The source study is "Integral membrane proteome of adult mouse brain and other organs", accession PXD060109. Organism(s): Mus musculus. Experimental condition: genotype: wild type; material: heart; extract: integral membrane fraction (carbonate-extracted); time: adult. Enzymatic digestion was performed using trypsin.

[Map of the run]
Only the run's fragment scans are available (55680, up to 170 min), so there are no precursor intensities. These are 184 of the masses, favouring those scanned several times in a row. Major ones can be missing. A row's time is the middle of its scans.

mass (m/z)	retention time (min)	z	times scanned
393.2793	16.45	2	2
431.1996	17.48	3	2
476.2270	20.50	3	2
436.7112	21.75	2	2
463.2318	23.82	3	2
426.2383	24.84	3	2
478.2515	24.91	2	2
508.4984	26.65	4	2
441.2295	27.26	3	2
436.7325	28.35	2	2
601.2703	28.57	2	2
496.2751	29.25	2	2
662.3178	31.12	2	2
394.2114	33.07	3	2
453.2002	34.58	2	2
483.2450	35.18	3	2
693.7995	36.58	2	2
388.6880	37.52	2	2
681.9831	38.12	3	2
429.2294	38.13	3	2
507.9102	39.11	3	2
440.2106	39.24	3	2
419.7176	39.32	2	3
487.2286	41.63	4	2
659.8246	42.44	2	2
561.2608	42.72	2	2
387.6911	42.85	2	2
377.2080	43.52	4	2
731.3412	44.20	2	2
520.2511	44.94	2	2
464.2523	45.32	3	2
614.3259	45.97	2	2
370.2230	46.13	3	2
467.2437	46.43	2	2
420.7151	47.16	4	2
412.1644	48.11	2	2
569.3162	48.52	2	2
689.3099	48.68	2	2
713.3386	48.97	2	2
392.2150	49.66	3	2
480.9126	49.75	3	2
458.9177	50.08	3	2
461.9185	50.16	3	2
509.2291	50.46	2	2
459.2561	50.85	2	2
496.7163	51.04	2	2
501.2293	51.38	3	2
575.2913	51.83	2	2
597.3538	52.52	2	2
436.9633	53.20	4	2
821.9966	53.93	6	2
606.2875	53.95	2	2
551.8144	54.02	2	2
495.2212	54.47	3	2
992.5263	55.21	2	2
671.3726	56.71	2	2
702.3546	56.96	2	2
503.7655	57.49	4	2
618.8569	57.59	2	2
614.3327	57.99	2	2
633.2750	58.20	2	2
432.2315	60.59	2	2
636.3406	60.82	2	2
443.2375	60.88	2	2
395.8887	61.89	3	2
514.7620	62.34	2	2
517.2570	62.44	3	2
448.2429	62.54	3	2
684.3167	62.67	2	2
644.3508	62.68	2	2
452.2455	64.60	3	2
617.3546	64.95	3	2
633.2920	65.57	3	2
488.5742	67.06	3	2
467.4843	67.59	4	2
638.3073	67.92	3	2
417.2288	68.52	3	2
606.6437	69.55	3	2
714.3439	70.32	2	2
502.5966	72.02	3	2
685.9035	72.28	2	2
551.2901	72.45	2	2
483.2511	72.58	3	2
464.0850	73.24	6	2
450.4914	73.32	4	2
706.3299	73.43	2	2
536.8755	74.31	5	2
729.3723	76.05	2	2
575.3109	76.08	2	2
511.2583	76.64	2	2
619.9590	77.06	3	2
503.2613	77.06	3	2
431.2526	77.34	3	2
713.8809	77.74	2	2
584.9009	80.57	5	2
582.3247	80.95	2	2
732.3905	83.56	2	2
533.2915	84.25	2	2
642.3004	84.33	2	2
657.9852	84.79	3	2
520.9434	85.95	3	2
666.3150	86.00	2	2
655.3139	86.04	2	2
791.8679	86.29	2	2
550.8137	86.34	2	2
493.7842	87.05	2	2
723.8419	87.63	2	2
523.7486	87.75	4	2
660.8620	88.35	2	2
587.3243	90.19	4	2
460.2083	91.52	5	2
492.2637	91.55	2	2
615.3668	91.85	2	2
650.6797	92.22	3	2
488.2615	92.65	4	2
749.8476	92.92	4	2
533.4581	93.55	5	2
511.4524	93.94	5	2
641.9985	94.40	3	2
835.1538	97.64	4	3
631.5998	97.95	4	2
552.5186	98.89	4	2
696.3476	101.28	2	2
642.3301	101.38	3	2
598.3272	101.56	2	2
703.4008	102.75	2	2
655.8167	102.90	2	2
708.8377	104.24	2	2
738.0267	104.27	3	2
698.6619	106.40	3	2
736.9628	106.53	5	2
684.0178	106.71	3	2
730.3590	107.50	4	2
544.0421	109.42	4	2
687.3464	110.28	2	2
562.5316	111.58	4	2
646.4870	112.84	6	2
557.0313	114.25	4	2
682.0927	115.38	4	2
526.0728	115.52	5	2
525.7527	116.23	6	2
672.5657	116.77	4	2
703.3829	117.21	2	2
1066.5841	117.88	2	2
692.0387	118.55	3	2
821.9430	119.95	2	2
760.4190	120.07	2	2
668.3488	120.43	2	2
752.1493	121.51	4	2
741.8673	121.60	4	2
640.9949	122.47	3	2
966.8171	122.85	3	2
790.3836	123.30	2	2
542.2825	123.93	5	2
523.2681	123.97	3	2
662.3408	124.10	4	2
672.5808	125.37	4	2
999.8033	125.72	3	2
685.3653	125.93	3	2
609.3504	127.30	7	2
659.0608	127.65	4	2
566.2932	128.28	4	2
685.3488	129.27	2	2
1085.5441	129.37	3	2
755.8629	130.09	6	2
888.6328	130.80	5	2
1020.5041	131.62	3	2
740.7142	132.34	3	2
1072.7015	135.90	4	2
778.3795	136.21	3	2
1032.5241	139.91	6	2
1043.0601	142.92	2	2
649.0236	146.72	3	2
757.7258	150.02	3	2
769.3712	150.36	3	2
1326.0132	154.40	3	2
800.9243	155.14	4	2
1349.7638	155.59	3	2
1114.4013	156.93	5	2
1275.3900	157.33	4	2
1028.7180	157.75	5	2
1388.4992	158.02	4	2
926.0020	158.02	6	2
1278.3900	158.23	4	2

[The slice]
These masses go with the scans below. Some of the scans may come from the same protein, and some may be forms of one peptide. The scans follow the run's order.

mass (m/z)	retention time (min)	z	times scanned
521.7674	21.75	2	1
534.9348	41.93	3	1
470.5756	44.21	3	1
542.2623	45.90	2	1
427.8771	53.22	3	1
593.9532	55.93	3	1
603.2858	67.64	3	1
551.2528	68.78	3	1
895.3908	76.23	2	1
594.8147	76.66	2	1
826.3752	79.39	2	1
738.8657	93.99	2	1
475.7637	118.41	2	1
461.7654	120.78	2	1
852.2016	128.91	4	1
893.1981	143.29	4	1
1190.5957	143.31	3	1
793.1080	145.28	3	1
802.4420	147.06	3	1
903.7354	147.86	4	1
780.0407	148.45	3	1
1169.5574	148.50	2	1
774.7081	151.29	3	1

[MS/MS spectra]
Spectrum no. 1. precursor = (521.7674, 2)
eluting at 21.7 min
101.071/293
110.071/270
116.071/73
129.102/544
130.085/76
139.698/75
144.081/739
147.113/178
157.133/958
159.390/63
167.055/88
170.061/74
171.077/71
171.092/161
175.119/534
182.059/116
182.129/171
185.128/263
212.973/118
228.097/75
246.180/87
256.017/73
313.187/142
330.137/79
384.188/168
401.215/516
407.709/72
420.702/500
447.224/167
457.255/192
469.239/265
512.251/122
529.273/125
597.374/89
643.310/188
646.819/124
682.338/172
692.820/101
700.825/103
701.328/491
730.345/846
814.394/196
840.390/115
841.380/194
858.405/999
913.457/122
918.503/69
Matched peaks: 175.119 -> y1; 401.215 -> y3; 529.273 -> y4; 643.310 -> y5; 730.345 -> y6; 858.405 -> y7; 185.128 -> b2; 313.187 -> b3; 384.188 -> y3-NH3; 512.251 -> y4-NH3; 840.390 -> y7-H2O; 841.380 -> y7-NH3; 420.702 -> y7-H2O^2+; 157.133 -> a2; 101.071 -> imm Q
Assignment: AIQSNQPER
Match probability: 99%
Other possibilities: none found

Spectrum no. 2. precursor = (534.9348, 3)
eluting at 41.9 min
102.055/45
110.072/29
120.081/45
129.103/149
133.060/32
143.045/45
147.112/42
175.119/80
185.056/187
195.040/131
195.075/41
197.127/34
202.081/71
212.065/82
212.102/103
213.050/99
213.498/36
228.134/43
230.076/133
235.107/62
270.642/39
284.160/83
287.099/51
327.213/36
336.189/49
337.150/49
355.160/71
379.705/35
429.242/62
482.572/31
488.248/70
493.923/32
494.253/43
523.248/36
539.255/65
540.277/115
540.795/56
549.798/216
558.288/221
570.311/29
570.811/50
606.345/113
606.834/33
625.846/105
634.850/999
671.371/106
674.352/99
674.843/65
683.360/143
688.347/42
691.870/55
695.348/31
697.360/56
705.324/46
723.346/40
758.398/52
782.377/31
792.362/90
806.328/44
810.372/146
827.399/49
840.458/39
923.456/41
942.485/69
Matched peaks: -
Assignment: none found

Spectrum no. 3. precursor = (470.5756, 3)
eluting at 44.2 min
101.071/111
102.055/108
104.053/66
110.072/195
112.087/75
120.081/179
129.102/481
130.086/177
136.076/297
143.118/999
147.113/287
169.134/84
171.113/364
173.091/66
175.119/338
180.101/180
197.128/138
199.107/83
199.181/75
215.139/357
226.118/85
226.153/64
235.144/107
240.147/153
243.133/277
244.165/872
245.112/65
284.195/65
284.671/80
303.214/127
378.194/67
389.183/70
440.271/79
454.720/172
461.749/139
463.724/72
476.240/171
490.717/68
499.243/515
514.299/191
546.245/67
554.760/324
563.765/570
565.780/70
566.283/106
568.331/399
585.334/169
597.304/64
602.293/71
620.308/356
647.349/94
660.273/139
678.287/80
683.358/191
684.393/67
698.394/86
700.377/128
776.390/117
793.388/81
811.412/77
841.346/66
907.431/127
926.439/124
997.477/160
Matched peaks: 147.113 -> y1; 303.214 -> y2; 440.271 -> y3; 568.331 -> y5; 284.671 -> y5^2+; 683.358 -> y6; 811.412 -> y7; 926.439 -> y8; 463.724 -> y8^2+; 997.477 -> y9; 499.243 -> y9^2+; 563.765 -> y10^2+; 620.308 -> y11^2+; 171.113 -> b2; 284.195 -> b3; 129.102 -> y1-H2O; 130.086 -> y1-NH3; 454.720 -> y8-H2O^2+; 554.760 -> y10-H2O^2+; 143.118 -> a2; 215.139 -> int LE-CO; 243.133 -> int LE; 101.071 -> imm Q; 102.055 -> imm E; 110.072 -> imm H; 112.087 -> imm R-NH3
Assignment: GLLEAS[Formyl]QDGAHRK
Match probability: 90%
Other possibilities: none found

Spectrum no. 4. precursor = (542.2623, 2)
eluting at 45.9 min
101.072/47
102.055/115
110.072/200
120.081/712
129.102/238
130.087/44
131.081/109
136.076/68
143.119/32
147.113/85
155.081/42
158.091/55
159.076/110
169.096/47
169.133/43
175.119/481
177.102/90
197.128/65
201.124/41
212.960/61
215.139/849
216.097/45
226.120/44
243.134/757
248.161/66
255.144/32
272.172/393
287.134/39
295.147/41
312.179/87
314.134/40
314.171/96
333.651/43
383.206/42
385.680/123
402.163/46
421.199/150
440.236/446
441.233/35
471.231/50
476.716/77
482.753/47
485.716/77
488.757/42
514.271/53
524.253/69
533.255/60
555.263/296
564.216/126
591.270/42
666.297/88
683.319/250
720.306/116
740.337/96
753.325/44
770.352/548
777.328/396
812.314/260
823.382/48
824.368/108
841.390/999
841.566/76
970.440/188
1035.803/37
Matched peaks: 175.119 -> y1; 312.179 -> y2; 440.236 -> y4; 555.263 -> y5; 683.319 -> y6; 770.352 -> y7; 385.680 -> y7^2+; 841.390 -> y8; 421.199 -> y8^2+; 970.440 -> y9; 485.716 -> y9^2+; 243.134 -> b2; 314.171 -> b3; 158.091 -> y1-NH3; 295.147 -> y2-NH3; 666.297 -> y6-NH3; 333.651 -> y6-NH3^2+; 753.325 -> y7-NH3; 823.382 -> y8-H2O; 824.368 -> y8-NH3; 476.716 -> y9-H2O^2+; 215.139 -> a2; 533.255 -> parent-H2O^2+; 131.081 -> int AS-CO; 159.076 -> int AS; 216.097 -> int SQ; 287.134 -> int ASQ; 402.163 -> int ASQD; 101.072 -> imm Q; 102.055 -> imm E; 110.072 -> imm H
Assignment: LEASQDGAHR
Match probability: 99%
Other possibilities: none found

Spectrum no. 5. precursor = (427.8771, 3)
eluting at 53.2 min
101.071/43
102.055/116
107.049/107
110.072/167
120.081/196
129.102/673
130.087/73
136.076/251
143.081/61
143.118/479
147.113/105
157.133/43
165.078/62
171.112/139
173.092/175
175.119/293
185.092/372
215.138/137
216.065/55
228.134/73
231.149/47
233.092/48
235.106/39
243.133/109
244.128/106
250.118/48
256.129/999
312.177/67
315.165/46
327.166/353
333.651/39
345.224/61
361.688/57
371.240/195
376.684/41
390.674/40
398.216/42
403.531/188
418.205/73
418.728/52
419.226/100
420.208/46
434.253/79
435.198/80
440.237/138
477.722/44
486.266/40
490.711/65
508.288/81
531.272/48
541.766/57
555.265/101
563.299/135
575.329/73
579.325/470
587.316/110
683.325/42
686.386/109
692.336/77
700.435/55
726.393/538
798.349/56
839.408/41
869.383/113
Relative to scan 3, the neutral mass is about 128.10 Da lighter. The peaks in common include that scan's b2. Moved by the same mass: scan 3's y2 to 175.119 (y1 here), y3 to 312.177 (y2 here), y5 to 440.237 (y4 here), y6 to 555.265 (y5 here), y7 to 683.325 (y6 here).
Matched peaks: 175.119 -> y1; 312.177 -> y2; 440.237 -> y4; 555.265 -> y5; 683.325 -> y6; 798.349 -> y7; 869.383 -> y8; 435.198 -> y8^2+; 171.112 -> b2; 333.651 -> y6-NH3^2+; 390.674 -> y7-H2O^2+; 490.711 -> y9-H2O^2+; 143.118 -> a2; 101.071 -> imm Q; 102.055 -> imm E; 110.072 -> imm H
Assignment: GLLEAS[Formyl]QDGAHR
Match probability: 90%
Other possibilities: none found

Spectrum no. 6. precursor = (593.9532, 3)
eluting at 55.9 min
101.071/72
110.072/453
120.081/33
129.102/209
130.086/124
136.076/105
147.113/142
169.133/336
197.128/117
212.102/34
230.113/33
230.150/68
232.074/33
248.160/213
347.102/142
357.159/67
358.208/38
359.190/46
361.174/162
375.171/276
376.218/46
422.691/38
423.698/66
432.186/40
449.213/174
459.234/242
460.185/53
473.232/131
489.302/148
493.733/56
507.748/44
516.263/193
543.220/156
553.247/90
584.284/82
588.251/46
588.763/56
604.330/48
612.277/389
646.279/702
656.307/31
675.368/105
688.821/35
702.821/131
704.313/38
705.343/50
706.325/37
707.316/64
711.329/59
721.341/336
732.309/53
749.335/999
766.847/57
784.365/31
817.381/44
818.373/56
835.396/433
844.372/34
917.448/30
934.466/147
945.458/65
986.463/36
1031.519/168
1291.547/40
Matched peaks: 147.113 -> y1; 248.160 -> y2; 376.218 -> y3; 489.302 -> y4; 604.330 -> y5; 675.368 -> y6; 835.396 -> y7; 934.466 -> y8; 1031.519 -> y9; 516.263 -> y9^2+; 449.213 -> b3; 612.277 -> b4; 749.335 -> b5; 375.171 -> b5^2+; 423.698 -> b6^2+; 945.458 -> b7; 473.232 -> b7^2+; 553.247 -> b8^2+; 588.763 -> b9^2+; 1291.547 -> b10; 646.279 -> b10^2+; 702.821 -> b11^2+; 766.847 -> b12^2+; 817.381 -> b13^2+; 129.102 -> y1-H2O; 130.086 -> y1-NH3; 230.150 -> y2-H2O; 358.208 -> y3-H2O; 359.190 -> y3-NH3; 818.373 -> y7-NH3; 507.748 -> y9-NH3^2+; 432.186 -> b3-NH3; 732.309 -> b5-NH3; 584.284 -> a4; 721.341 -> a5; 169.133 -> int PV-CO; 197.128 -> int PV; 212.102 -> int QT-H2O; 230.113 -> int QT; 232.074 -> int C[Carbamidomethyl]A; 347.102 -> int C[Carbamidomethyl]AD; 357.159 -> int PVC[Carbamidomethyl]; 460.185 -> int C[Carbamidomethyl]ADL; 543.220 -> int PVC[Carbamidomethyl]AD; 656.307 -> int PVC[Carbamidomethyl]ADL; 101.071 -> imm Q; 110.072 -> imm H; 136.076 -> imm Y
Assignment: RYEYHPVC[Carbamidomethyl]ADLQTK
Match probability: 99%
Other possibilities: none found

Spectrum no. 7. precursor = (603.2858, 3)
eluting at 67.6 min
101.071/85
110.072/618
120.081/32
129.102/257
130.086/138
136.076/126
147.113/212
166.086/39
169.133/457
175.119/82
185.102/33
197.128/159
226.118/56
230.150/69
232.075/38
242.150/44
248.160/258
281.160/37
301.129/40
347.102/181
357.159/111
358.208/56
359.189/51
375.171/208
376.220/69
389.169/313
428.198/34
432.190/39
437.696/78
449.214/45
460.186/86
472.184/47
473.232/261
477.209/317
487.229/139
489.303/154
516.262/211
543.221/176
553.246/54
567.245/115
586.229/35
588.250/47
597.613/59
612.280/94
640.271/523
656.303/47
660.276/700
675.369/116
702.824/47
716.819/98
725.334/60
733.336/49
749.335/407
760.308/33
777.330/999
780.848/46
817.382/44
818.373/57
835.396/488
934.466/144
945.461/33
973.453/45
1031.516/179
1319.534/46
Relative to scan 6, this peptide measures about 28.00 Da heavier. The peaks in common include scan 6's y2, y3, y4, y6, y7, y8, y9 and y9^2+. Moved by the same mass, divided by the ion's charge: that scan's b3 to 477.209, b4 to 640.271, b5 to 777.330, b5^2+ to 389.169, b6^2+ to 437.696.
Matched peaks: 147.113 -> y1; 248.160 -> y2; 376.220 -> y3; 489.303 -> y4; 675.369 -> y6; 835.396 -> y7; 934.466 -> y8; 1031.516 -> y9; 516.262 -> y9^2+; 185.102 -> b1; 477.209 -> b3; 640.271 -> b4; 777.330 -> b5; 389.169 -> b5^2+; 437.696 -> b6^2+; 973.453 -> b7; 487.229 -> b7^2+; 567.245 -> b8^2+; 1319.534 -> b10; 660.276 -> b10^2+; 716.819 -> b11^2+; 780.848 -> b12^2+; 129.102 -> y1-H2O; 130.086 -> y1-NH3; 230.150 -> y2-H2O; 358.208 -> y3-H2O; 359.189 -> y3-NH3; 817.382 -> y7-H2O; 818.373 -> y7-NH3; 460.186 -> b3-NH3; 760.308 -> b5-NH3; 449.214 -> a3; 612.280 -> a4; 749.335 -> a5; 945.461 -> a7; 597.613 -> parent-NH3^3+; 169.133 -> int PV-CO; 197.128 -> int PV; 232.075 -> int C[Carbamidomethyl]A; 242.150 -> int LQ; 301.129 -> int YH; 347.102 -> int C[Carbamidomethyl]AD; 357.159 -> int PVC[Carbamidomethyl]; 428.198 -> int PVC[Carbamidomethyl]A; 543.221 -> int PVC[Carbamidomethyl]AD; 656.303 -> int PVC[Carbamidomethyl]ADL; 101.071 -> imm Q; 110.072 -> imm H; 136.076 -> imm Y
Assignment: [Formyl]-RYEYHPVC[Carbamidomethyl]ADLQTK
Match probability: 80%
Other possibilities: none found

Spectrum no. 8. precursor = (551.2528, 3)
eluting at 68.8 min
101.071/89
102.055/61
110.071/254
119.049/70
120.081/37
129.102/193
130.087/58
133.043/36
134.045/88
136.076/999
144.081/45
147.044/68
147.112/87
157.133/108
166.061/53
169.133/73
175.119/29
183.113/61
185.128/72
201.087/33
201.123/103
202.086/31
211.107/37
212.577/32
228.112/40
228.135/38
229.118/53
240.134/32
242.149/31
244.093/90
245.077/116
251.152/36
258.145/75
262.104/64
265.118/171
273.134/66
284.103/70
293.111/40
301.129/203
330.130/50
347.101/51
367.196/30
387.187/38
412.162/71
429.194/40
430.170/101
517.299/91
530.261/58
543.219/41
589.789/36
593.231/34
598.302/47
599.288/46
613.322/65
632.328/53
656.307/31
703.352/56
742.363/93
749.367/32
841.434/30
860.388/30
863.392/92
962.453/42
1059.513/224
Matched peaks: 147.112 -> y1; 517.299 -> y4; 632.328 -> y5; 703.352 -> y6; 863.392 -> y7; 962.453 -> y8; 1059.513 -> y9; 530.261 -> y9^2+; 293.111 -> b2; 593.231 -> b4; 129.102 -> y1-H2O; 130.087 -> y1-NH3; 258.145 -> y2-H2O; 387.187 -> y3-NH3; 589.789 -> y10-H2O^2+; 265.118 -> a2; 201.123 -> int DL-CO; 229.118 -> int DL; 242.149 -> int LQ; 273.134 -> int YH-CO; 301.129 -> int YH; 347.101 -> int C[Carbamidomethyl]AD; 412.162 -> int EYH-H2O; 430.170 -> int EYH; 543.219 -> int PVC[Carbamidomethyl]AD; 656.307 -> int PVC[Carbamidomethyl]ADL; 101.071 -> imm Q; 102.055 -> imm E; 110.071 -> imm H; 133.043 -> imm C(cam); 136.076 -> imm Y
Assignment: YEYHPVC[Carbamidomethyl]ADLQT[Formyl]K
Match probability: 90%
Other possibilities: none found

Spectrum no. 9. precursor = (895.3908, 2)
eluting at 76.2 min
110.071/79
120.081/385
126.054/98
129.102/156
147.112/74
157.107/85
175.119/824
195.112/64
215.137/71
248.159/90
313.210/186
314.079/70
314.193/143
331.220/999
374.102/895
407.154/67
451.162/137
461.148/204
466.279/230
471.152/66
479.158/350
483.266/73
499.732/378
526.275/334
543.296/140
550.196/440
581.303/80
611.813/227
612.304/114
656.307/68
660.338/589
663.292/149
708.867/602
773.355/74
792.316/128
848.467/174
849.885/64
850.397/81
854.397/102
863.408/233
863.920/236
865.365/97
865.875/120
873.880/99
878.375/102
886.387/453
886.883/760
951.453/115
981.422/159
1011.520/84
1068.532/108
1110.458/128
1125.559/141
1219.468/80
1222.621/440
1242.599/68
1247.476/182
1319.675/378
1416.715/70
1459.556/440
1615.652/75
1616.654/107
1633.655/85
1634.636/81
Matched peaks: 175.119 -> y1; 331.220 -> y2; 543.296 -> y4; 499.732 -> y8^2+; 656.307 -> y11^2+; 773.355 -> y13^2+; 479.158 -> b4; 550.196 -> b5; 792.316 -> b7; 1247.476 -> b11; 1459.556 -> b13; 1615.652 -> b14; 157.107 -> y1-H2O; 313.210 -> y2-H2O; 314.193 -> y2-NH3; 526.275 -> y4-NH3; 981.422 -> y8-NH3; 1110.458 -> y9-NH3; 314.079 -> b3-H2O; 461.148 -> b4-H2O; 451.162 -> a4; 886.387 -> parent-H2O^2+; 886.883 -> parent-NH3^2+; 110.071 -> imm H; 120.081 -> imm F; 1616.654 -> b14 M+1
Assignment: C[Pyro-carbamidomethyl]TSFALESC[Carbamidomethyl]AHPDRR
Match probability: 70%
Other possibilities: none found

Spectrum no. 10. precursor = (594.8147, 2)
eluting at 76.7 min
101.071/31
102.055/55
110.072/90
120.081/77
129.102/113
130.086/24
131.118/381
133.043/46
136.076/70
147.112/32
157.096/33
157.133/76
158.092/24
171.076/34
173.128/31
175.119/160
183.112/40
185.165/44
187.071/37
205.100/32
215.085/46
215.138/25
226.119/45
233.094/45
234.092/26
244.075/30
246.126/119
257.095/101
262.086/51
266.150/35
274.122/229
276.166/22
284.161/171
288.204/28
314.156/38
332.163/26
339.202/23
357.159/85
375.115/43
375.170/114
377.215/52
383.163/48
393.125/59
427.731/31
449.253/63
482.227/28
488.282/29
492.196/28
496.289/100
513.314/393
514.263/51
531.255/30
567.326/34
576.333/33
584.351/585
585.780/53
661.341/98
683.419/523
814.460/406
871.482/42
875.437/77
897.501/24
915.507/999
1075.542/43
Matched peaks: 175.119 -> y1; 288.204 -> y2; 513.314 -> y4; 584.351 -> y5; 683.419 -> y6; 814.460 -> y7; 915.507 -> y8; 1075.542 -> y9; 274.122 -> b2; 375.170 -> b3; 158.092 -> y1-NH3; 496.289 -> y4-NH3; 567.326 -> y5-NH3; 897.501 -> y8-H2O; 449.253 -> y8-H2O^2+; 357.159 -> b3-H2O; 246.126 -> a2; 205.100 -> int TM-CO; 215.085 -> int TM-H2O; 226.119 -> int PQ; 233.094 -> int TM; 234.092 -> int C[Carbamidomethyl]T-CO; 244.075 -> int C[Carbamidomethyl]T-H2O; 262.086 -> int C[Carbamidomethyl]T; 314.156 -> int TMV-H2O; 332.163 -> int TMV; 339.202 -> int PQL; 375.115 -> int C[Carbamidomethyl]TM-H2O; 393.125 -> int C[Carbamidomethyl]TM; 492.196 -> int C[Carbamidomethyl]TMV; 101.071 -> imm Q; 133.043 -> imm C(cam)
Assignment: LC[Carbamidomethyl]TMVAPQLR
Match probability: 99%
Other possibilities: none found

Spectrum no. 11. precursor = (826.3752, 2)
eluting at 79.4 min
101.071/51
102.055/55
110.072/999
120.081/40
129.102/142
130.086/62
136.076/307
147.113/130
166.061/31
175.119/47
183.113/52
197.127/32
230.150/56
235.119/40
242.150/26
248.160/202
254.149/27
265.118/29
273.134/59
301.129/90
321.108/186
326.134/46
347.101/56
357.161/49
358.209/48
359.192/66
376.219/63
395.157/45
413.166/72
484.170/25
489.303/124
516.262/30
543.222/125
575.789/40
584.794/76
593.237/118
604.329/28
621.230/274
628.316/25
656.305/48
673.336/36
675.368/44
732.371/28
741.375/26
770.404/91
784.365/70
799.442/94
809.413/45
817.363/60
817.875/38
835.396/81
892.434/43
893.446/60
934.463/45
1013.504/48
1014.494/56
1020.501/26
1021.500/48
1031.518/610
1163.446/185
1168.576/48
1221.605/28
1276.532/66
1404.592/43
Relative to scan 6, this peptide measures about 128.10 Da lighter. Shared peaks include scan 6's y3, y4, y5, y6, y7, y8, y9 and y9^2+. Moved by the same mass: scan 6's b3 to 321.108 (b2 here), b4 to 484.170 (b3 here), b5 to 621.230 (b4 here), b10 to 1163.446 (b9 here).
Matched peaks: 147.113 -> y1; 248.160 -> y2; 376.219 -> y3; 489.303 -> y4; 604.329 -> y5; 675.368 -> y6; 835.396 -> y7; 934.463 -> y8; 1031.518 -> y9; 516.262 -> y9^2+; 1168.576 -> y10; 584.794 -> y10^2+; 321.108 -> b2; 484.170 -> b3; 621.230 -> b4; 1163.446 -> b9; 1276.532 -> b10; 1404.592 -> b11; 129.102 -> y1-H2O; 130.086 -> y1-NH3; 230.150 -> y2-H2O; 358.209 -> y3-H2O; 359.192 -> y3-NH3; 1013.504 -> y9-H2O; 1014.494 -> y9-NH3; 575.789 -> y10-H2O^2+; 593.237 -> a4; 197.127 -> int PV; 235.119 -> int HP; 242.150 -> int LQ; 273.134 -> int YH-CO; 301.129 -> int YH; 347.101 -> int C[Carbamidomethyl]AD; 357.161 -> int PVC[Carbamidomethyl]; 543.222 -> int PVC[Carbamidomethyl]AD; 656.305 -> int PVC[Carbamidomethyl]ADL; 101.071 -> imm Q; 102.055 -> imm E; 110.072 -> imm H; 136.076 -> imm Y
Assignment: [Formyl]-YEYHPVC[Carbamidomethyl]ADLQTK
Match probability: 90%
Other possibilities: none found

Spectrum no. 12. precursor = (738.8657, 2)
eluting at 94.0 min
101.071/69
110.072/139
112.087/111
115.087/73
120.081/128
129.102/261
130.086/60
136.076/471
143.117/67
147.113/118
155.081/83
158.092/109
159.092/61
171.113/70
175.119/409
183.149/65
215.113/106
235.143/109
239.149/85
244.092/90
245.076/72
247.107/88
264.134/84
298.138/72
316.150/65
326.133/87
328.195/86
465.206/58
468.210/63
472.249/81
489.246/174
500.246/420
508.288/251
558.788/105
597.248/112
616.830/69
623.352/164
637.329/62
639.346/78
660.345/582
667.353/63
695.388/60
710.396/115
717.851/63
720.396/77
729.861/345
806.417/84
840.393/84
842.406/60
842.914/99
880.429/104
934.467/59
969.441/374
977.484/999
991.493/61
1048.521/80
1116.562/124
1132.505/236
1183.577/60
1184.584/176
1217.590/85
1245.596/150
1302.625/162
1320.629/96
Matched peaks: 175.119 -> y1; 508.288 -> y4; 637.329 -> y5; 880.429 -> y7; 977.484 -> y8; 489.246 -> y8^2+; 616.830 -> y10^2+; 660.345 -> y11^2+; 245.076 -> b2; 500.246 -> b4; 840.393 -> b7; 969.441 -> b8; 1132.505 -> b9; 1245.596 -> b10; 1302.625 -> b11; 158.092 -> y1-NH3; 215.113 -> y2-NH3; 328.195 -> y3-NH3; 1116.562 -> y9-NH3; 558.788 -> y9-NH3^2+; 326.133 -> b3-H2O; 316.150 -> a3; 472.249 -> a4; 1217.590 -> a10; 729.861 -> parent-H2O^2+; 143.117 -> int LG-CO; 155.081 -> int PG; 171.113 -> int LG; 112.087 -> imm R-NH3; 136.076 -> imm Y; 159.092 -> imm W
Assignment: [Formyl]-ESVRPGWEYLGR
Match probability: 65%
Other possibilities: ES[Formyl]VRPGWEYLGR 15%

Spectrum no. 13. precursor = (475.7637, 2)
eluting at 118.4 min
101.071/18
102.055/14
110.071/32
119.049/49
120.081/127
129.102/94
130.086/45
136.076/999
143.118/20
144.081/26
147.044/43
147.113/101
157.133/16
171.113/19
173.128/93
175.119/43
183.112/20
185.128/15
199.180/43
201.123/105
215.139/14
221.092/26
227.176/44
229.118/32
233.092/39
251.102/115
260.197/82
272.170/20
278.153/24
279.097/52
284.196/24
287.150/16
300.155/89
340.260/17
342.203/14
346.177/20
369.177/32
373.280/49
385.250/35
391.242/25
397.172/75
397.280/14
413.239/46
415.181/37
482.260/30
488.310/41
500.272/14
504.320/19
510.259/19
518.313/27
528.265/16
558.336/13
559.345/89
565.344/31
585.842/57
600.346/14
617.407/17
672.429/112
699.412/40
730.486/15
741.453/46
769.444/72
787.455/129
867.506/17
Matched peaks: 147.113 -> y1; 260.197 -> y2; 373.280 -> y3; 488.310 -> y4; 559.345 -> y5; 672.429 -> y6; 787.455 -> y7; 279.097 -> b2; 129.102 -> y1-H2O; 130.086 -> y1-NH3; 769.444 -> y7-H2O; 251.102 -> a2; 157.133 -> int LA-CO; 185.128 -> int LA; 199.180 -> int LL-CO; 201.123 -> int S[Formyl]L-CO; 227.176 -> int LL; 229.118 -> int S[Formyl]L; 300.155 -> int S[Formyl]LA; 342.203 -> int DLL; 413.239 -> int LADL; 415.181 -> int S[Formyl]LAD; 136.076 -> imm Y
Assignment: YS[Formyl]LADLLK
Match probability: 90%
Other possibilities: none found

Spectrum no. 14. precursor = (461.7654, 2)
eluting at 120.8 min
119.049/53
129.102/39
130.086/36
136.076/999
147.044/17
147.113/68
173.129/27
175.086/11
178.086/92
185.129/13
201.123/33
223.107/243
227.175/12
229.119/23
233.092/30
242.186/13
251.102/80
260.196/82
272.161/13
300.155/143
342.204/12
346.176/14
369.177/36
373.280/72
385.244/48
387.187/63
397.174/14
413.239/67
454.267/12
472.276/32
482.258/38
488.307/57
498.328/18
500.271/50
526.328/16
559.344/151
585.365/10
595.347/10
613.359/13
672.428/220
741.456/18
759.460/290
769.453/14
Against scan 13, the neutral mass is about 28.00 Da lighter. The peaks in common include scan 13's y1, y2, y3, y4, y5 and y6. Moved by the same mass: that scan's b2 to 251.102, y7 to 759.460.
Matched peaks: 147.113 -> y1; 260.196 -> y2; 373.280 -> y3; 488.307 -> y4; 559.344 -> y5; 672.428 -> y6; 759.460 -> y7; 251.102 -> b2; 129.102 -> y1-H2O; 130.086 -> y1-NH3; 242.186 -> y2-H2O; 741.456 -> y7-H2O; 233.092 -> b2-H2O; 346.176 -> b3-H2O; 223.107 -> a2; 173.129 -> int SL-CO; 185.129 -> int LA; 201.123 -> int SL; 227.175 -> int LL; 229.119 -> int DL; 272.161 -> int SLA; 300.155 -> int LAD; 342.204 -> int DLL; 387.187 -> int SLAD; 413.239 -> int LADL; 136.076 -> imm Y
Assignment: YSLADLLK
Match probability: 99%
Other possibilities: none found

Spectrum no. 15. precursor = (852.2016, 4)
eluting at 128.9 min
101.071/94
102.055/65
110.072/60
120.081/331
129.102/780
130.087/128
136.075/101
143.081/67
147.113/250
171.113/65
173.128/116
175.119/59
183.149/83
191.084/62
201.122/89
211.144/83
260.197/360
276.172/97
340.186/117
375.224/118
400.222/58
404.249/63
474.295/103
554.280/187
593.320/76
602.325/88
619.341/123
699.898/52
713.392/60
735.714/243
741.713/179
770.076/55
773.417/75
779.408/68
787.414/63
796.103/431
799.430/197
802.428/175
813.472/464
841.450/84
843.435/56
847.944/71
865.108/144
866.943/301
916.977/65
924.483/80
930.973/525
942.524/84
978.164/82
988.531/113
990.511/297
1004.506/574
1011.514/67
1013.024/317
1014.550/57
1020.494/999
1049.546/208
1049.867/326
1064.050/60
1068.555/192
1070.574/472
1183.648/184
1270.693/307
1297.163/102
Matched peaks: -
Assignment: unassigned

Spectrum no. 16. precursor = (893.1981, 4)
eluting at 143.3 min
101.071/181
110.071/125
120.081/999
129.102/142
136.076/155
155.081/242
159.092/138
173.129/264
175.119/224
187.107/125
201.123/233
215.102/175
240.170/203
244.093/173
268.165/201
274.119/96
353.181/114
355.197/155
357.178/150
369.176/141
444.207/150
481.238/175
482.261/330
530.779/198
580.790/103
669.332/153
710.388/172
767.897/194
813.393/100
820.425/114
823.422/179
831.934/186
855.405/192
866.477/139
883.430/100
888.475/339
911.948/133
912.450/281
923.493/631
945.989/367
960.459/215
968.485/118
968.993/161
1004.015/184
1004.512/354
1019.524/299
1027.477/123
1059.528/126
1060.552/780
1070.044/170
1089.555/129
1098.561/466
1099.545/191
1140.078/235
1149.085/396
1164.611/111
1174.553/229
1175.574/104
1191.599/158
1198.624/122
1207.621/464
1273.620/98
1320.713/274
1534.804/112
Matched peaks: 175.119 -> y1; 866.477 -> y8; 923.493 -> y9; 1060.552 -> y10; 530.779 -> y10^2+; 1207.621 -> y11; 1320.713 -> y12; 710.388 -> y13^2+; 1534.804 -> y14; 767.897 -> y14^2+; 831.934 -> y15^2+; 888.475 -> y16^2+; 945.989 -> y17^2+; 1019.524 -> y18^2+; 1070.044 -> y19^2+; 1098.561 -> y20^2+; 1149.085 -> y21^2+; 1198.624 -> y22^2+; 215.102 -> b2; 369.176 -> b4; 482.261 -> b5; 883.430 -> b8; 1027.477 -> b10; 1174.553 -> b11; 1273.620 -> b12; 823.422 -> y15-NH3^2+; 1089.555 -> y20-H2O^2+; 1140.078 -> y21-H2O^2+; 187.107 -> a2; 155.081 -> int PG; 173.129 -> int IS-CO; 201.123 -> int IS; 244.093 -> int QD; 268.165 -> int PGI; 274.119 -> int SW; 355.197 -> int PGIS; 357.178 -> int DLQ; 669.332 -> int PGISWQ; 101.071 -> imm Q; 110.071 -> imm H; 120.081 -> imm F; 159.092 -> imm W
Assignment: VDPGISWQSGFVTGTFDLQDVLFHGGSSFTVLR
Match probability: 99%
Other possibilities: none found

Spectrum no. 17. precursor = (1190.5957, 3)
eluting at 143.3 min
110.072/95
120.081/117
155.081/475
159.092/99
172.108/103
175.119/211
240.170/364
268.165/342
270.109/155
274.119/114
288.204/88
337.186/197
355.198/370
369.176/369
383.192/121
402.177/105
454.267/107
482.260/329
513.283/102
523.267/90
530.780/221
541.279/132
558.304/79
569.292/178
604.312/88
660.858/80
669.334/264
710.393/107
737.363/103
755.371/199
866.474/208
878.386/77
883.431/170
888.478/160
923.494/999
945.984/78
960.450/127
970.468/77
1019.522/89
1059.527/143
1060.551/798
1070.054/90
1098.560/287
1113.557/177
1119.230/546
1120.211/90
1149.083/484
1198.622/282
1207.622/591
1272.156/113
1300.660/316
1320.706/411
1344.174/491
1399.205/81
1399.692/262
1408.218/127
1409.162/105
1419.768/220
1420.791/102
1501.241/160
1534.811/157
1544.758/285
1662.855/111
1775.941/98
The same neutral mass as scan 16, in a different charge state and at about the same time. The peaks in common include scan 16's y14, y16^2+, y17^2+, y18^2+, y19^2+, y20^2+, y21^2+ and y22^2+.
Matched peaks: 175.119 -> y1; 288.204 -> y2; 866.474 -> y8; 923.494 -> y9; 1060.551 -> y10; 530.780 -> y10^2+; 1207.622 -> y11; 604.312 -> y11^2+; 1320.706 -> y12; 660.858 -> y12^2+; 1419.768 -> y13; 710.393 -> y13^2+; 1534.811 -> y14; 1662.855 -> y15; 1775.941 -> y16; 888.478 -> y16^2+; 945.984 -> y17^2+; 1019.522 -> y18^2+; 1070.054 -> y19^2+; 1098.560 -> y20^2+; 1149.083 -> y21^2+; 1198.622 -> y22^2+; 1272.156 -> y23^2+; 1300.660 -> y24^2+; 1344.174 -> y25^2+; 1408.218 -> y26^2+; 1501.241 -> y27^2+; 1544.758 -> y28^2+; 1119.230 -> y31^3+; 369.176 -> b4; 482.260 -> b5; 569.292 -> b6; 755.371 -> b7; 883.431 -> b8; 970.468 -> b9; 1399.205 -> y26-H2O^2+; 1399.692 -> y26-NH3^2+; 737.363 -> b7-H2O; 454.267 -> a5; 155.081 -> int PG; 268.165 -> int PGI; 270.109 -> int DPG; 274.119 -> int SW; 355.198 -> int PGIS; 383.192 -> int DPGI; 402.177 -> int SWQ; 541.279 -> int PGISW; 669.334 -> int PGISWQ; 110.072 -> imm H; 120.081 -> imm F; 159.092 -> imm W
Assignment: VDPGISWQSGFVTGTFDLQDVLFHGGSSFTVLR
Match probability: 99%
Other possibilities: none found

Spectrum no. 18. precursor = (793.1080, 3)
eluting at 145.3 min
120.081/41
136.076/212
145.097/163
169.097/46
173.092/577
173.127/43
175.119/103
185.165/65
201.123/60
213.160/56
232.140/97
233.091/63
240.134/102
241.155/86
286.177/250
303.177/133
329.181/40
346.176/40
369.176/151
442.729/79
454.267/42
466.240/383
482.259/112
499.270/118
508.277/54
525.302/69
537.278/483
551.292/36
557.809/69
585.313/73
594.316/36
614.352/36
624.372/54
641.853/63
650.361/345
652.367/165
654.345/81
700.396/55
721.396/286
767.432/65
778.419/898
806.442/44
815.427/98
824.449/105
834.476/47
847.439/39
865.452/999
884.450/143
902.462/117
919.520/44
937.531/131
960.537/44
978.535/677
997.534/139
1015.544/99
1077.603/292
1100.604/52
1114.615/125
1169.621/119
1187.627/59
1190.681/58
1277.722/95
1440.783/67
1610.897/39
Matched peaks: 175.119 -> y1; 232.140 -> y2; 303.177 -> y3; 466.240 -> y4; 537.278 -> y5; 650.361 -> y6; 721.396 -> y7; 778.419 -> y8; 865.452 -> y9; 978.535 -> y10; 1077.603 -> y11; 1190.681 -> y12; 1277.722 -> y13; 1440.783 -> y14; 1610.897 -> y16; 173.092 -> b2; 286.177 -> b3; 454.267 -> b5; 525.302 -> b6; 654.345 -> b7; 767.432 -> b8; 824.449 -> b9; 937.531 -> b10; 1100.604 -> b11; 1187.627 -> b12; 847.439 -> y9-H2O; 806.442 -> b9-H2O; 919.520 -> b10-H2O; 1169.621 -> b12-H2O; 145.097 -> a2; 169.097 -> int PA; 173.127 -> int SL-CO; 185.165 -> int LV-CO; 201.123 -> int SL; 213.160 -> int LV; 240.134 -> int PAA; 329.181 -> int LSGA; 369.176 -> int PAAE; 482.259 -> int PAAEL; 136.076 -> imm Y
Assignment: TALPAAELGLYSLVLSGALAYAGR
Match probability: 99%
Other possibilities: none found

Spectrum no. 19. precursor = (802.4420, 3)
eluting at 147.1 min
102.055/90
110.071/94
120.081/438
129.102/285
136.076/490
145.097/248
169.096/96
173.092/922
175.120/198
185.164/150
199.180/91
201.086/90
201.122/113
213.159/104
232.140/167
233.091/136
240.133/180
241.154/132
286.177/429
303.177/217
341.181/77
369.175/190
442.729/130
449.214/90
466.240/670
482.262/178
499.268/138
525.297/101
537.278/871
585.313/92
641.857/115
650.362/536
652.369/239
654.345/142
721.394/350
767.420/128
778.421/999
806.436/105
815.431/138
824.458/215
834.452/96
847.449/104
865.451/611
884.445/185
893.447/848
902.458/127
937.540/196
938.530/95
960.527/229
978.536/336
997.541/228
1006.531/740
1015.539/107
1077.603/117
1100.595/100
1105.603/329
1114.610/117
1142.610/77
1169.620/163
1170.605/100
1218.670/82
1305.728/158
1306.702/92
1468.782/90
Relative to scan 18, the neutral mass is about 28.00 Da heavier. The peaks in common include scan 18's y1, y2, y3, y4, y5, y6, y7 and y8. Shifted by that mass: scan 18's y9 to 893.447, y10 to 1006.531, y11 to 1105.603, y12 to 1218.670, y13 to 1305.728.
Matched peaks: 175.120 -> y1; 232.140 -> y2; 303.177 -> y3; 466.240 -> y4; 537.278 -> y5; 650.362 -> y6; 721.394 -> y7; 778.421 -> y8; 893.447 -> y9; 1006.531 -> y10; 1105.603 -> y11; 1218.670 -> y12; 1305.728 -> y13; 1468.782 -> y14; 173.092 -> b2; 286.177 -> b3; 525.297 -> b6; 654.345 -> b7; 767.420 -> b8; 824.458 -> b9; 937.540 -> b10; 1100.595 -> b11; 449.214 -> y4-NH3; 806.436 -> b9-H2O; 1169.620 -> b12-H2O; 145.097 -> a2; 169.096 -> int PA; 185.164 -> int LV-CO; 201.086 -> int AE; 201.122 -> int SL; 213.159 -> int LV; 240.133 -> int PAA; 369.175 -> int PAAE; 482.262 -> int PAAEL; 102.055 -> imm E; 136.076 -> imm Y
Assignment: TALPAAELGLYSLVLS[Formyl]GALAYAGR
Match probability: 80%
Other possibilities: none found

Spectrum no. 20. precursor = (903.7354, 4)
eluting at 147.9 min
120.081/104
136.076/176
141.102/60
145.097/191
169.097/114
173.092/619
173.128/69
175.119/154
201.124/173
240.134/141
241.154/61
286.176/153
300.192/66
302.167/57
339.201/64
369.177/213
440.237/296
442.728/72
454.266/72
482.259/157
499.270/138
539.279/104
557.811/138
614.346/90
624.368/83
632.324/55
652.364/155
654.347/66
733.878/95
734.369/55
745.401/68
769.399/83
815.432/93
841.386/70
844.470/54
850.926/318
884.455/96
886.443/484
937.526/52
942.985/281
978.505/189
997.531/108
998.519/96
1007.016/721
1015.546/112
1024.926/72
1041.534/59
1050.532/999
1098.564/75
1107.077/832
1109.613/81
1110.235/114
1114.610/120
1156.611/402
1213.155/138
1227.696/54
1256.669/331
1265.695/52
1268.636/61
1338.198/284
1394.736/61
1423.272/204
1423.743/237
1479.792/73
Compared with scan 18, this peptide measures about 1234.61 Da heavier. Shared peaks include scan 18's b2, b3, b5, b7, b10 and y1.
Matched peaks: 175.119 -> y1; 440.237 -> y4; 841.386 -> y8; 733.878 -> y14^2+; 769.399 -> y15^2+; 850.926 -> y16^2+; 886.443 -> y17^2+; 942.985 -> y18^2+; 978.505 -> y19^2+; 1007.016 -> y20^2+; 1050.532 -> y21^2+; 1107.077 -> y22^2+; 1156.611 -> y23^2+; 1213.155 -> y24^2+; 1256.669 -> y25^2+; 1338.198 -> y26^2+; 1394.736 -> y27^2+; 1479.792 -> y29^2+; 173.092 -> b2; 286.176 -> b3; 454.266 -> b5; 654.347 -> b7; 937.526 -> b10; 1041.534 -> y21-H2O^2+; 1098.564 -> y22-NH3^2+; 145.097 -> a2; 141.102 -> int PA-CO; 169.097 -> int PA; 173.128 -> int SL-CO; 201.124 -> int SL; 240.134 -> int PAA; 300.192 -> int SLV; 369.177 -> int PAAE; 482.259 -> int PAAEL; 539.279 -> int PAAELG; 136.076 -> imm Y
Assignment: TALPAAELGLYSLVLSGALAYAGRGLLEASQDGAHR
Match probability: 99%
Other possibilities: none found

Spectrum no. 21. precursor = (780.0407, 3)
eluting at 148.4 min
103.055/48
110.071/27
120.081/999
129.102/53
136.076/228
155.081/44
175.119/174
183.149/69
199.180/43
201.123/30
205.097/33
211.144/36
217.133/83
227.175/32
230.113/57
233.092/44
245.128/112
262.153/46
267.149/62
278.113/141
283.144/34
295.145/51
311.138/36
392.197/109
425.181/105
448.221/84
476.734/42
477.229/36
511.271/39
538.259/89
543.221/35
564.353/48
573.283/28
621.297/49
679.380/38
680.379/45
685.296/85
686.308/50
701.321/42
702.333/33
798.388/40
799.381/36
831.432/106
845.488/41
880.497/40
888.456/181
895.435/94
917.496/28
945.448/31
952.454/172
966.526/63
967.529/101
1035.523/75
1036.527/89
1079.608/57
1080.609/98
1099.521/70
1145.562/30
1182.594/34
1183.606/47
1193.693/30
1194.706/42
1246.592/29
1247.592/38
Matched peaks: 175.119 -> y1; 538.259 -> y4; 685.296 -> y5; 895.435 -> y7; 448.221 -> y7^2+; 952.454 -> y8; 476.734 -> y8^2+; 1099.521 -> y9; 1246.592 -> y10; 278.113 -> b2; 425.181 -> b3; 701.321 -> b5; 798.388 -> b6; 945.448 -> b7; 621.297 -> y5-CH4SO; 831.432 -> y7-CH4SO; 888.456 -> y8-CH4SO; 1035.523 -> y9-CH4SO; 1182.594 -> y10-CH4SO; 155.081 -> int GP; 183.149 -> int LP-CO; 205.097 -> int FG; 211.144 -> int LP; 217.133 -> int PF-CO; 245.128 -> int PF; 267.149 -> int FF-CO; 283.144 -> int FY-CO; 295.145 -> int FF; 311.138 -> int FY; 392.197 -> int PFF; 120.081 -> imm F; 136.076 -> imm Y; 1036.527 -> y9-CH4SO M+1; 1183.606 -> y10-CH4SO M+1; 1247.592 -> y10 M+1
Assignment: YNFYLPFFFFGPIM[Oxidation]TFDR
Match probability: 99%
Other possibilities: none found
Another precursor seems to contribute: TQTGNNTTVNIIISTVDYLLR/3 at m/z 779.42, with 230.113 -> b2; 564.353 -> y4; 679.380 -> y5; 966.526 -> y8; 1079.608 -> y9

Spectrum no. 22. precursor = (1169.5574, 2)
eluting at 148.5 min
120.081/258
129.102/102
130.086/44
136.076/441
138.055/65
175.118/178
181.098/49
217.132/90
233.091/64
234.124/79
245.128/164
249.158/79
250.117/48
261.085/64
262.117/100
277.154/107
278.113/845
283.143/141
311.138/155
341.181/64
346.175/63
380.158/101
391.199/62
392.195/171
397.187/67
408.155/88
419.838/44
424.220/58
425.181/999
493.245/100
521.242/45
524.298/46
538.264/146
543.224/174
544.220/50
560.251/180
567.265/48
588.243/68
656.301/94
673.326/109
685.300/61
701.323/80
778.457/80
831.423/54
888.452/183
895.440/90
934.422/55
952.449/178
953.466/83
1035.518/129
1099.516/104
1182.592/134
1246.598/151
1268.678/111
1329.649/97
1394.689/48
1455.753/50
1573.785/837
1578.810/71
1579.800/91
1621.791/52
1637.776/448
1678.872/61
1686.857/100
The same neutral mass as scan 21, at another charge and at about the same time. Shared peaks include scan 21's b5, y1, y4, y5, y7, y8, y9 and y10.
Matched peaks: 175.118 -> y1; 538.264 -> y4; 685.300 -> y5; 895.440 -> y7; 952.449 -> y8; 1099.516 -> y9; 1246.598 -> y10; 1637.776 -> y13; 278.113 -> b2; 425.181 -> b3; 588.243 -> b4; 701.323 -> b5; 521.242 -> y4-NH3; 888.452 -> y8-CH4SO; 1035.518 -> y9-CH4SO; 1182.592 -> y10-CH4SO; 1573.785 -> y13-CH4SO; 1686.857 -> y14-CH4SO; 261.085 -> b2-NH3; 408.155 -> b3-NH3; 250.117 -> a2; 397.187 -> a3; 560.251 -> a4; 217.132 -> int PF-CO; 234.124 -> int NF-CO; 245.128 -> int PF; 249.158 -> int YL-CO; 262.117 -> int NF; 277.154 -> int YL; 283.143 -> int FY-CO; 311.138 -> int FY; 392.195 -> int PFF; 424.220 -> int FYL; 120.081 -> imm F; 136.076 -> imm Y
Assignment: YNFYLPFFFFGPIM[Oxidation]TFDR
Match probability: 99%
Other possibilities: none found

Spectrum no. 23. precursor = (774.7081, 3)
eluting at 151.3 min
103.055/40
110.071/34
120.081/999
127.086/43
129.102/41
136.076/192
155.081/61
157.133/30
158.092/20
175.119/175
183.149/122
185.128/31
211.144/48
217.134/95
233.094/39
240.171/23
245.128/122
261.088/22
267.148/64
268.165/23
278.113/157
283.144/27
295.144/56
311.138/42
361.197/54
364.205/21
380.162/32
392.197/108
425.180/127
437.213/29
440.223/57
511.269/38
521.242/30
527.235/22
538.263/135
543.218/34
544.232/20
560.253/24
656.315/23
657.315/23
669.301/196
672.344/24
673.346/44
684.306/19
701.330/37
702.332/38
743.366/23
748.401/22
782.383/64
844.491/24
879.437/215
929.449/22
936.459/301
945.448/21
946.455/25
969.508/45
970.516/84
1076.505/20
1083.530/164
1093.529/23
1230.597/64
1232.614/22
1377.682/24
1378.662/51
Relative to scan 22, the neutral mass is about 16.00 Da lighter. Shared peaks include scan 22's b2, b3, b5, y1 and y4. Moved by the same mass: scan 22's y5 to 669.301, y7 to 879.437, y8 to 936.459, y9 to 1083.530, y10 to 1230.597.
Matched peaks: 175.119 -> y1; 437.213 -> y3; 538.263 -> y4; 669.301 -> y5; 782.383 -> y6; 879.437 -> y7; 440.223 -> y7^2+; 936.459 -> y8; 1083.530 -> y9; 1230.597 -> y10; 278.113 -> b2; 425.180 -> b3; 701.330 -> b5; 945.448 -> b7; 158.092 -> y1-NH3; 261.088 -> b2-NH3; 684.306 -> b5-NH3; 127.086 -> int GP-CO; 155.081 -> int GP; 183.149 -> int LP-CO; 211.144 -> int LP; 217.134 -> int PF-CO; 233.094 -> int MT; 245.128 -> int PF; 267.148 -> int FF-CO; 268.165 -> int GPI; 283.144 -> int FY-CO; 295.144 -> int FF; 311.138 -> int FY; 380.162 -> int MTF; 392.197 -> int PFF; 120.081 -> imm F; 136.076 -> imm Y; 946.455 -> b7 M+1
Assignment: YNFYLPFFFFGPIMTFDR
Match probability: 99%
Other possibilities: none found

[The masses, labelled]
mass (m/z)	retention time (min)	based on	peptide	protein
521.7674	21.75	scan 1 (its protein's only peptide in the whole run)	AIQSNQPER	Dnajb12 (rests on one peptide)
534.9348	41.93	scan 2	unknown	-
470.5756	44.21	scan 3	GLLEAS[Formyl]QDGAHRK	Hhatl
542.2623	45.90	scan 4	LEASQDGAHR	Hhatl
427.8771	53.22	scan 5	GLLEAS[Formyl]QDGAHR	Hhatl
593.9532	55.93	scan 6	RYEYHPVC[Carbamidomethyl]ADLQTK	Chchd3
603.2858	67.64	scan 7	[Formyl]-RYEYHPVC[Carbamidomethyl]ADLQTK (uncertain)	Chchd3, if the peptide is right
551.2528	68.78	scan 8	YEYHPVC[Carbamidomethyl]ADLQT[Formyl]K	Chchd3
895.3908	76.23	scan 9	C[Pyro-carbamidomethyl]TSFALESC[Carbamidomethyl]AHPDRR (uncertain)	Hhatl, if the peptide is right
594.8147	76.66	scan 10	LC[Carbamidomethyl]TMVAPQLR	Hhatl
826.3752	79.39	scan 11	[Formyl]-YEYHPVC[Carbamidomethyl]ADLQTK	Chchd3
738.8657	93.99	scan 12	[Formyl]-ESVRPGWEYLGR (uncertain)	Hhatl, if the peptide is right
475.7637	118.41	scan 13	YS[Formyl]LADLLK	Hhatl
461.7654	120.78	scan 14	YSLADLLK	Hhatl
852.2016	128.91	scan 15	unknown	-
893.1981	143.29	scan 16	VDPGISWQSGFVTGTFDLQDVLFHGGSSFTVLR	Hhatl
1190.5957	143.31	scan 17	VDPGISWQSGFVTGTFDLQDVLFHGGSSFTVLR	Hhatl
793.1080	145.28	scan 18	TALPAAELGLYSLVLSGALAYAGR	Hhatl
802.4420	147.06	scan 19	TALPAAELGLYSLVLS[Formyl]GALAYAGR (uncertain)	Hhatl, if the peptide is right
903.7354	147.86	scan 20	TALPAAELGLYSLVLSGALAYAGRGLLEASQDGAHR	Hhatl
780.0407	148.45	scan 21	YNFYLPFFFFGPIM[Oxidation]TFDR	Hhatl
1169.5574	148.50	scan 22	YNFYLPFFFFGPIM[Oxidation]TFDR	Hhatl
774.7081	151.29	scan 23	YNFYLPFFFFGPIMTFDR	Hhatl

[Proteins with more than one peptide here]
- Scans 3, 4, 5, 10, 13, 14, 16, 17, 18, 20, 21, 22 and 23: 9 peptides of Protein-cysteine N-palmitoyltransferase HHAT-like protein (Hhatl, Q9D1G3). These scans cover residues 5-41, 89-98, 154-186 and 202-227 of its 503 residues. Scans 9, 12 and 19 may belong here too.
- Scans 6, 8 and 11: 2 peptides of MICOS complex subunit Mic19 (Chchd3, Q9CRB9). These scans cover residues 176-189 of its 227 residues. Scan 7 may belong here too.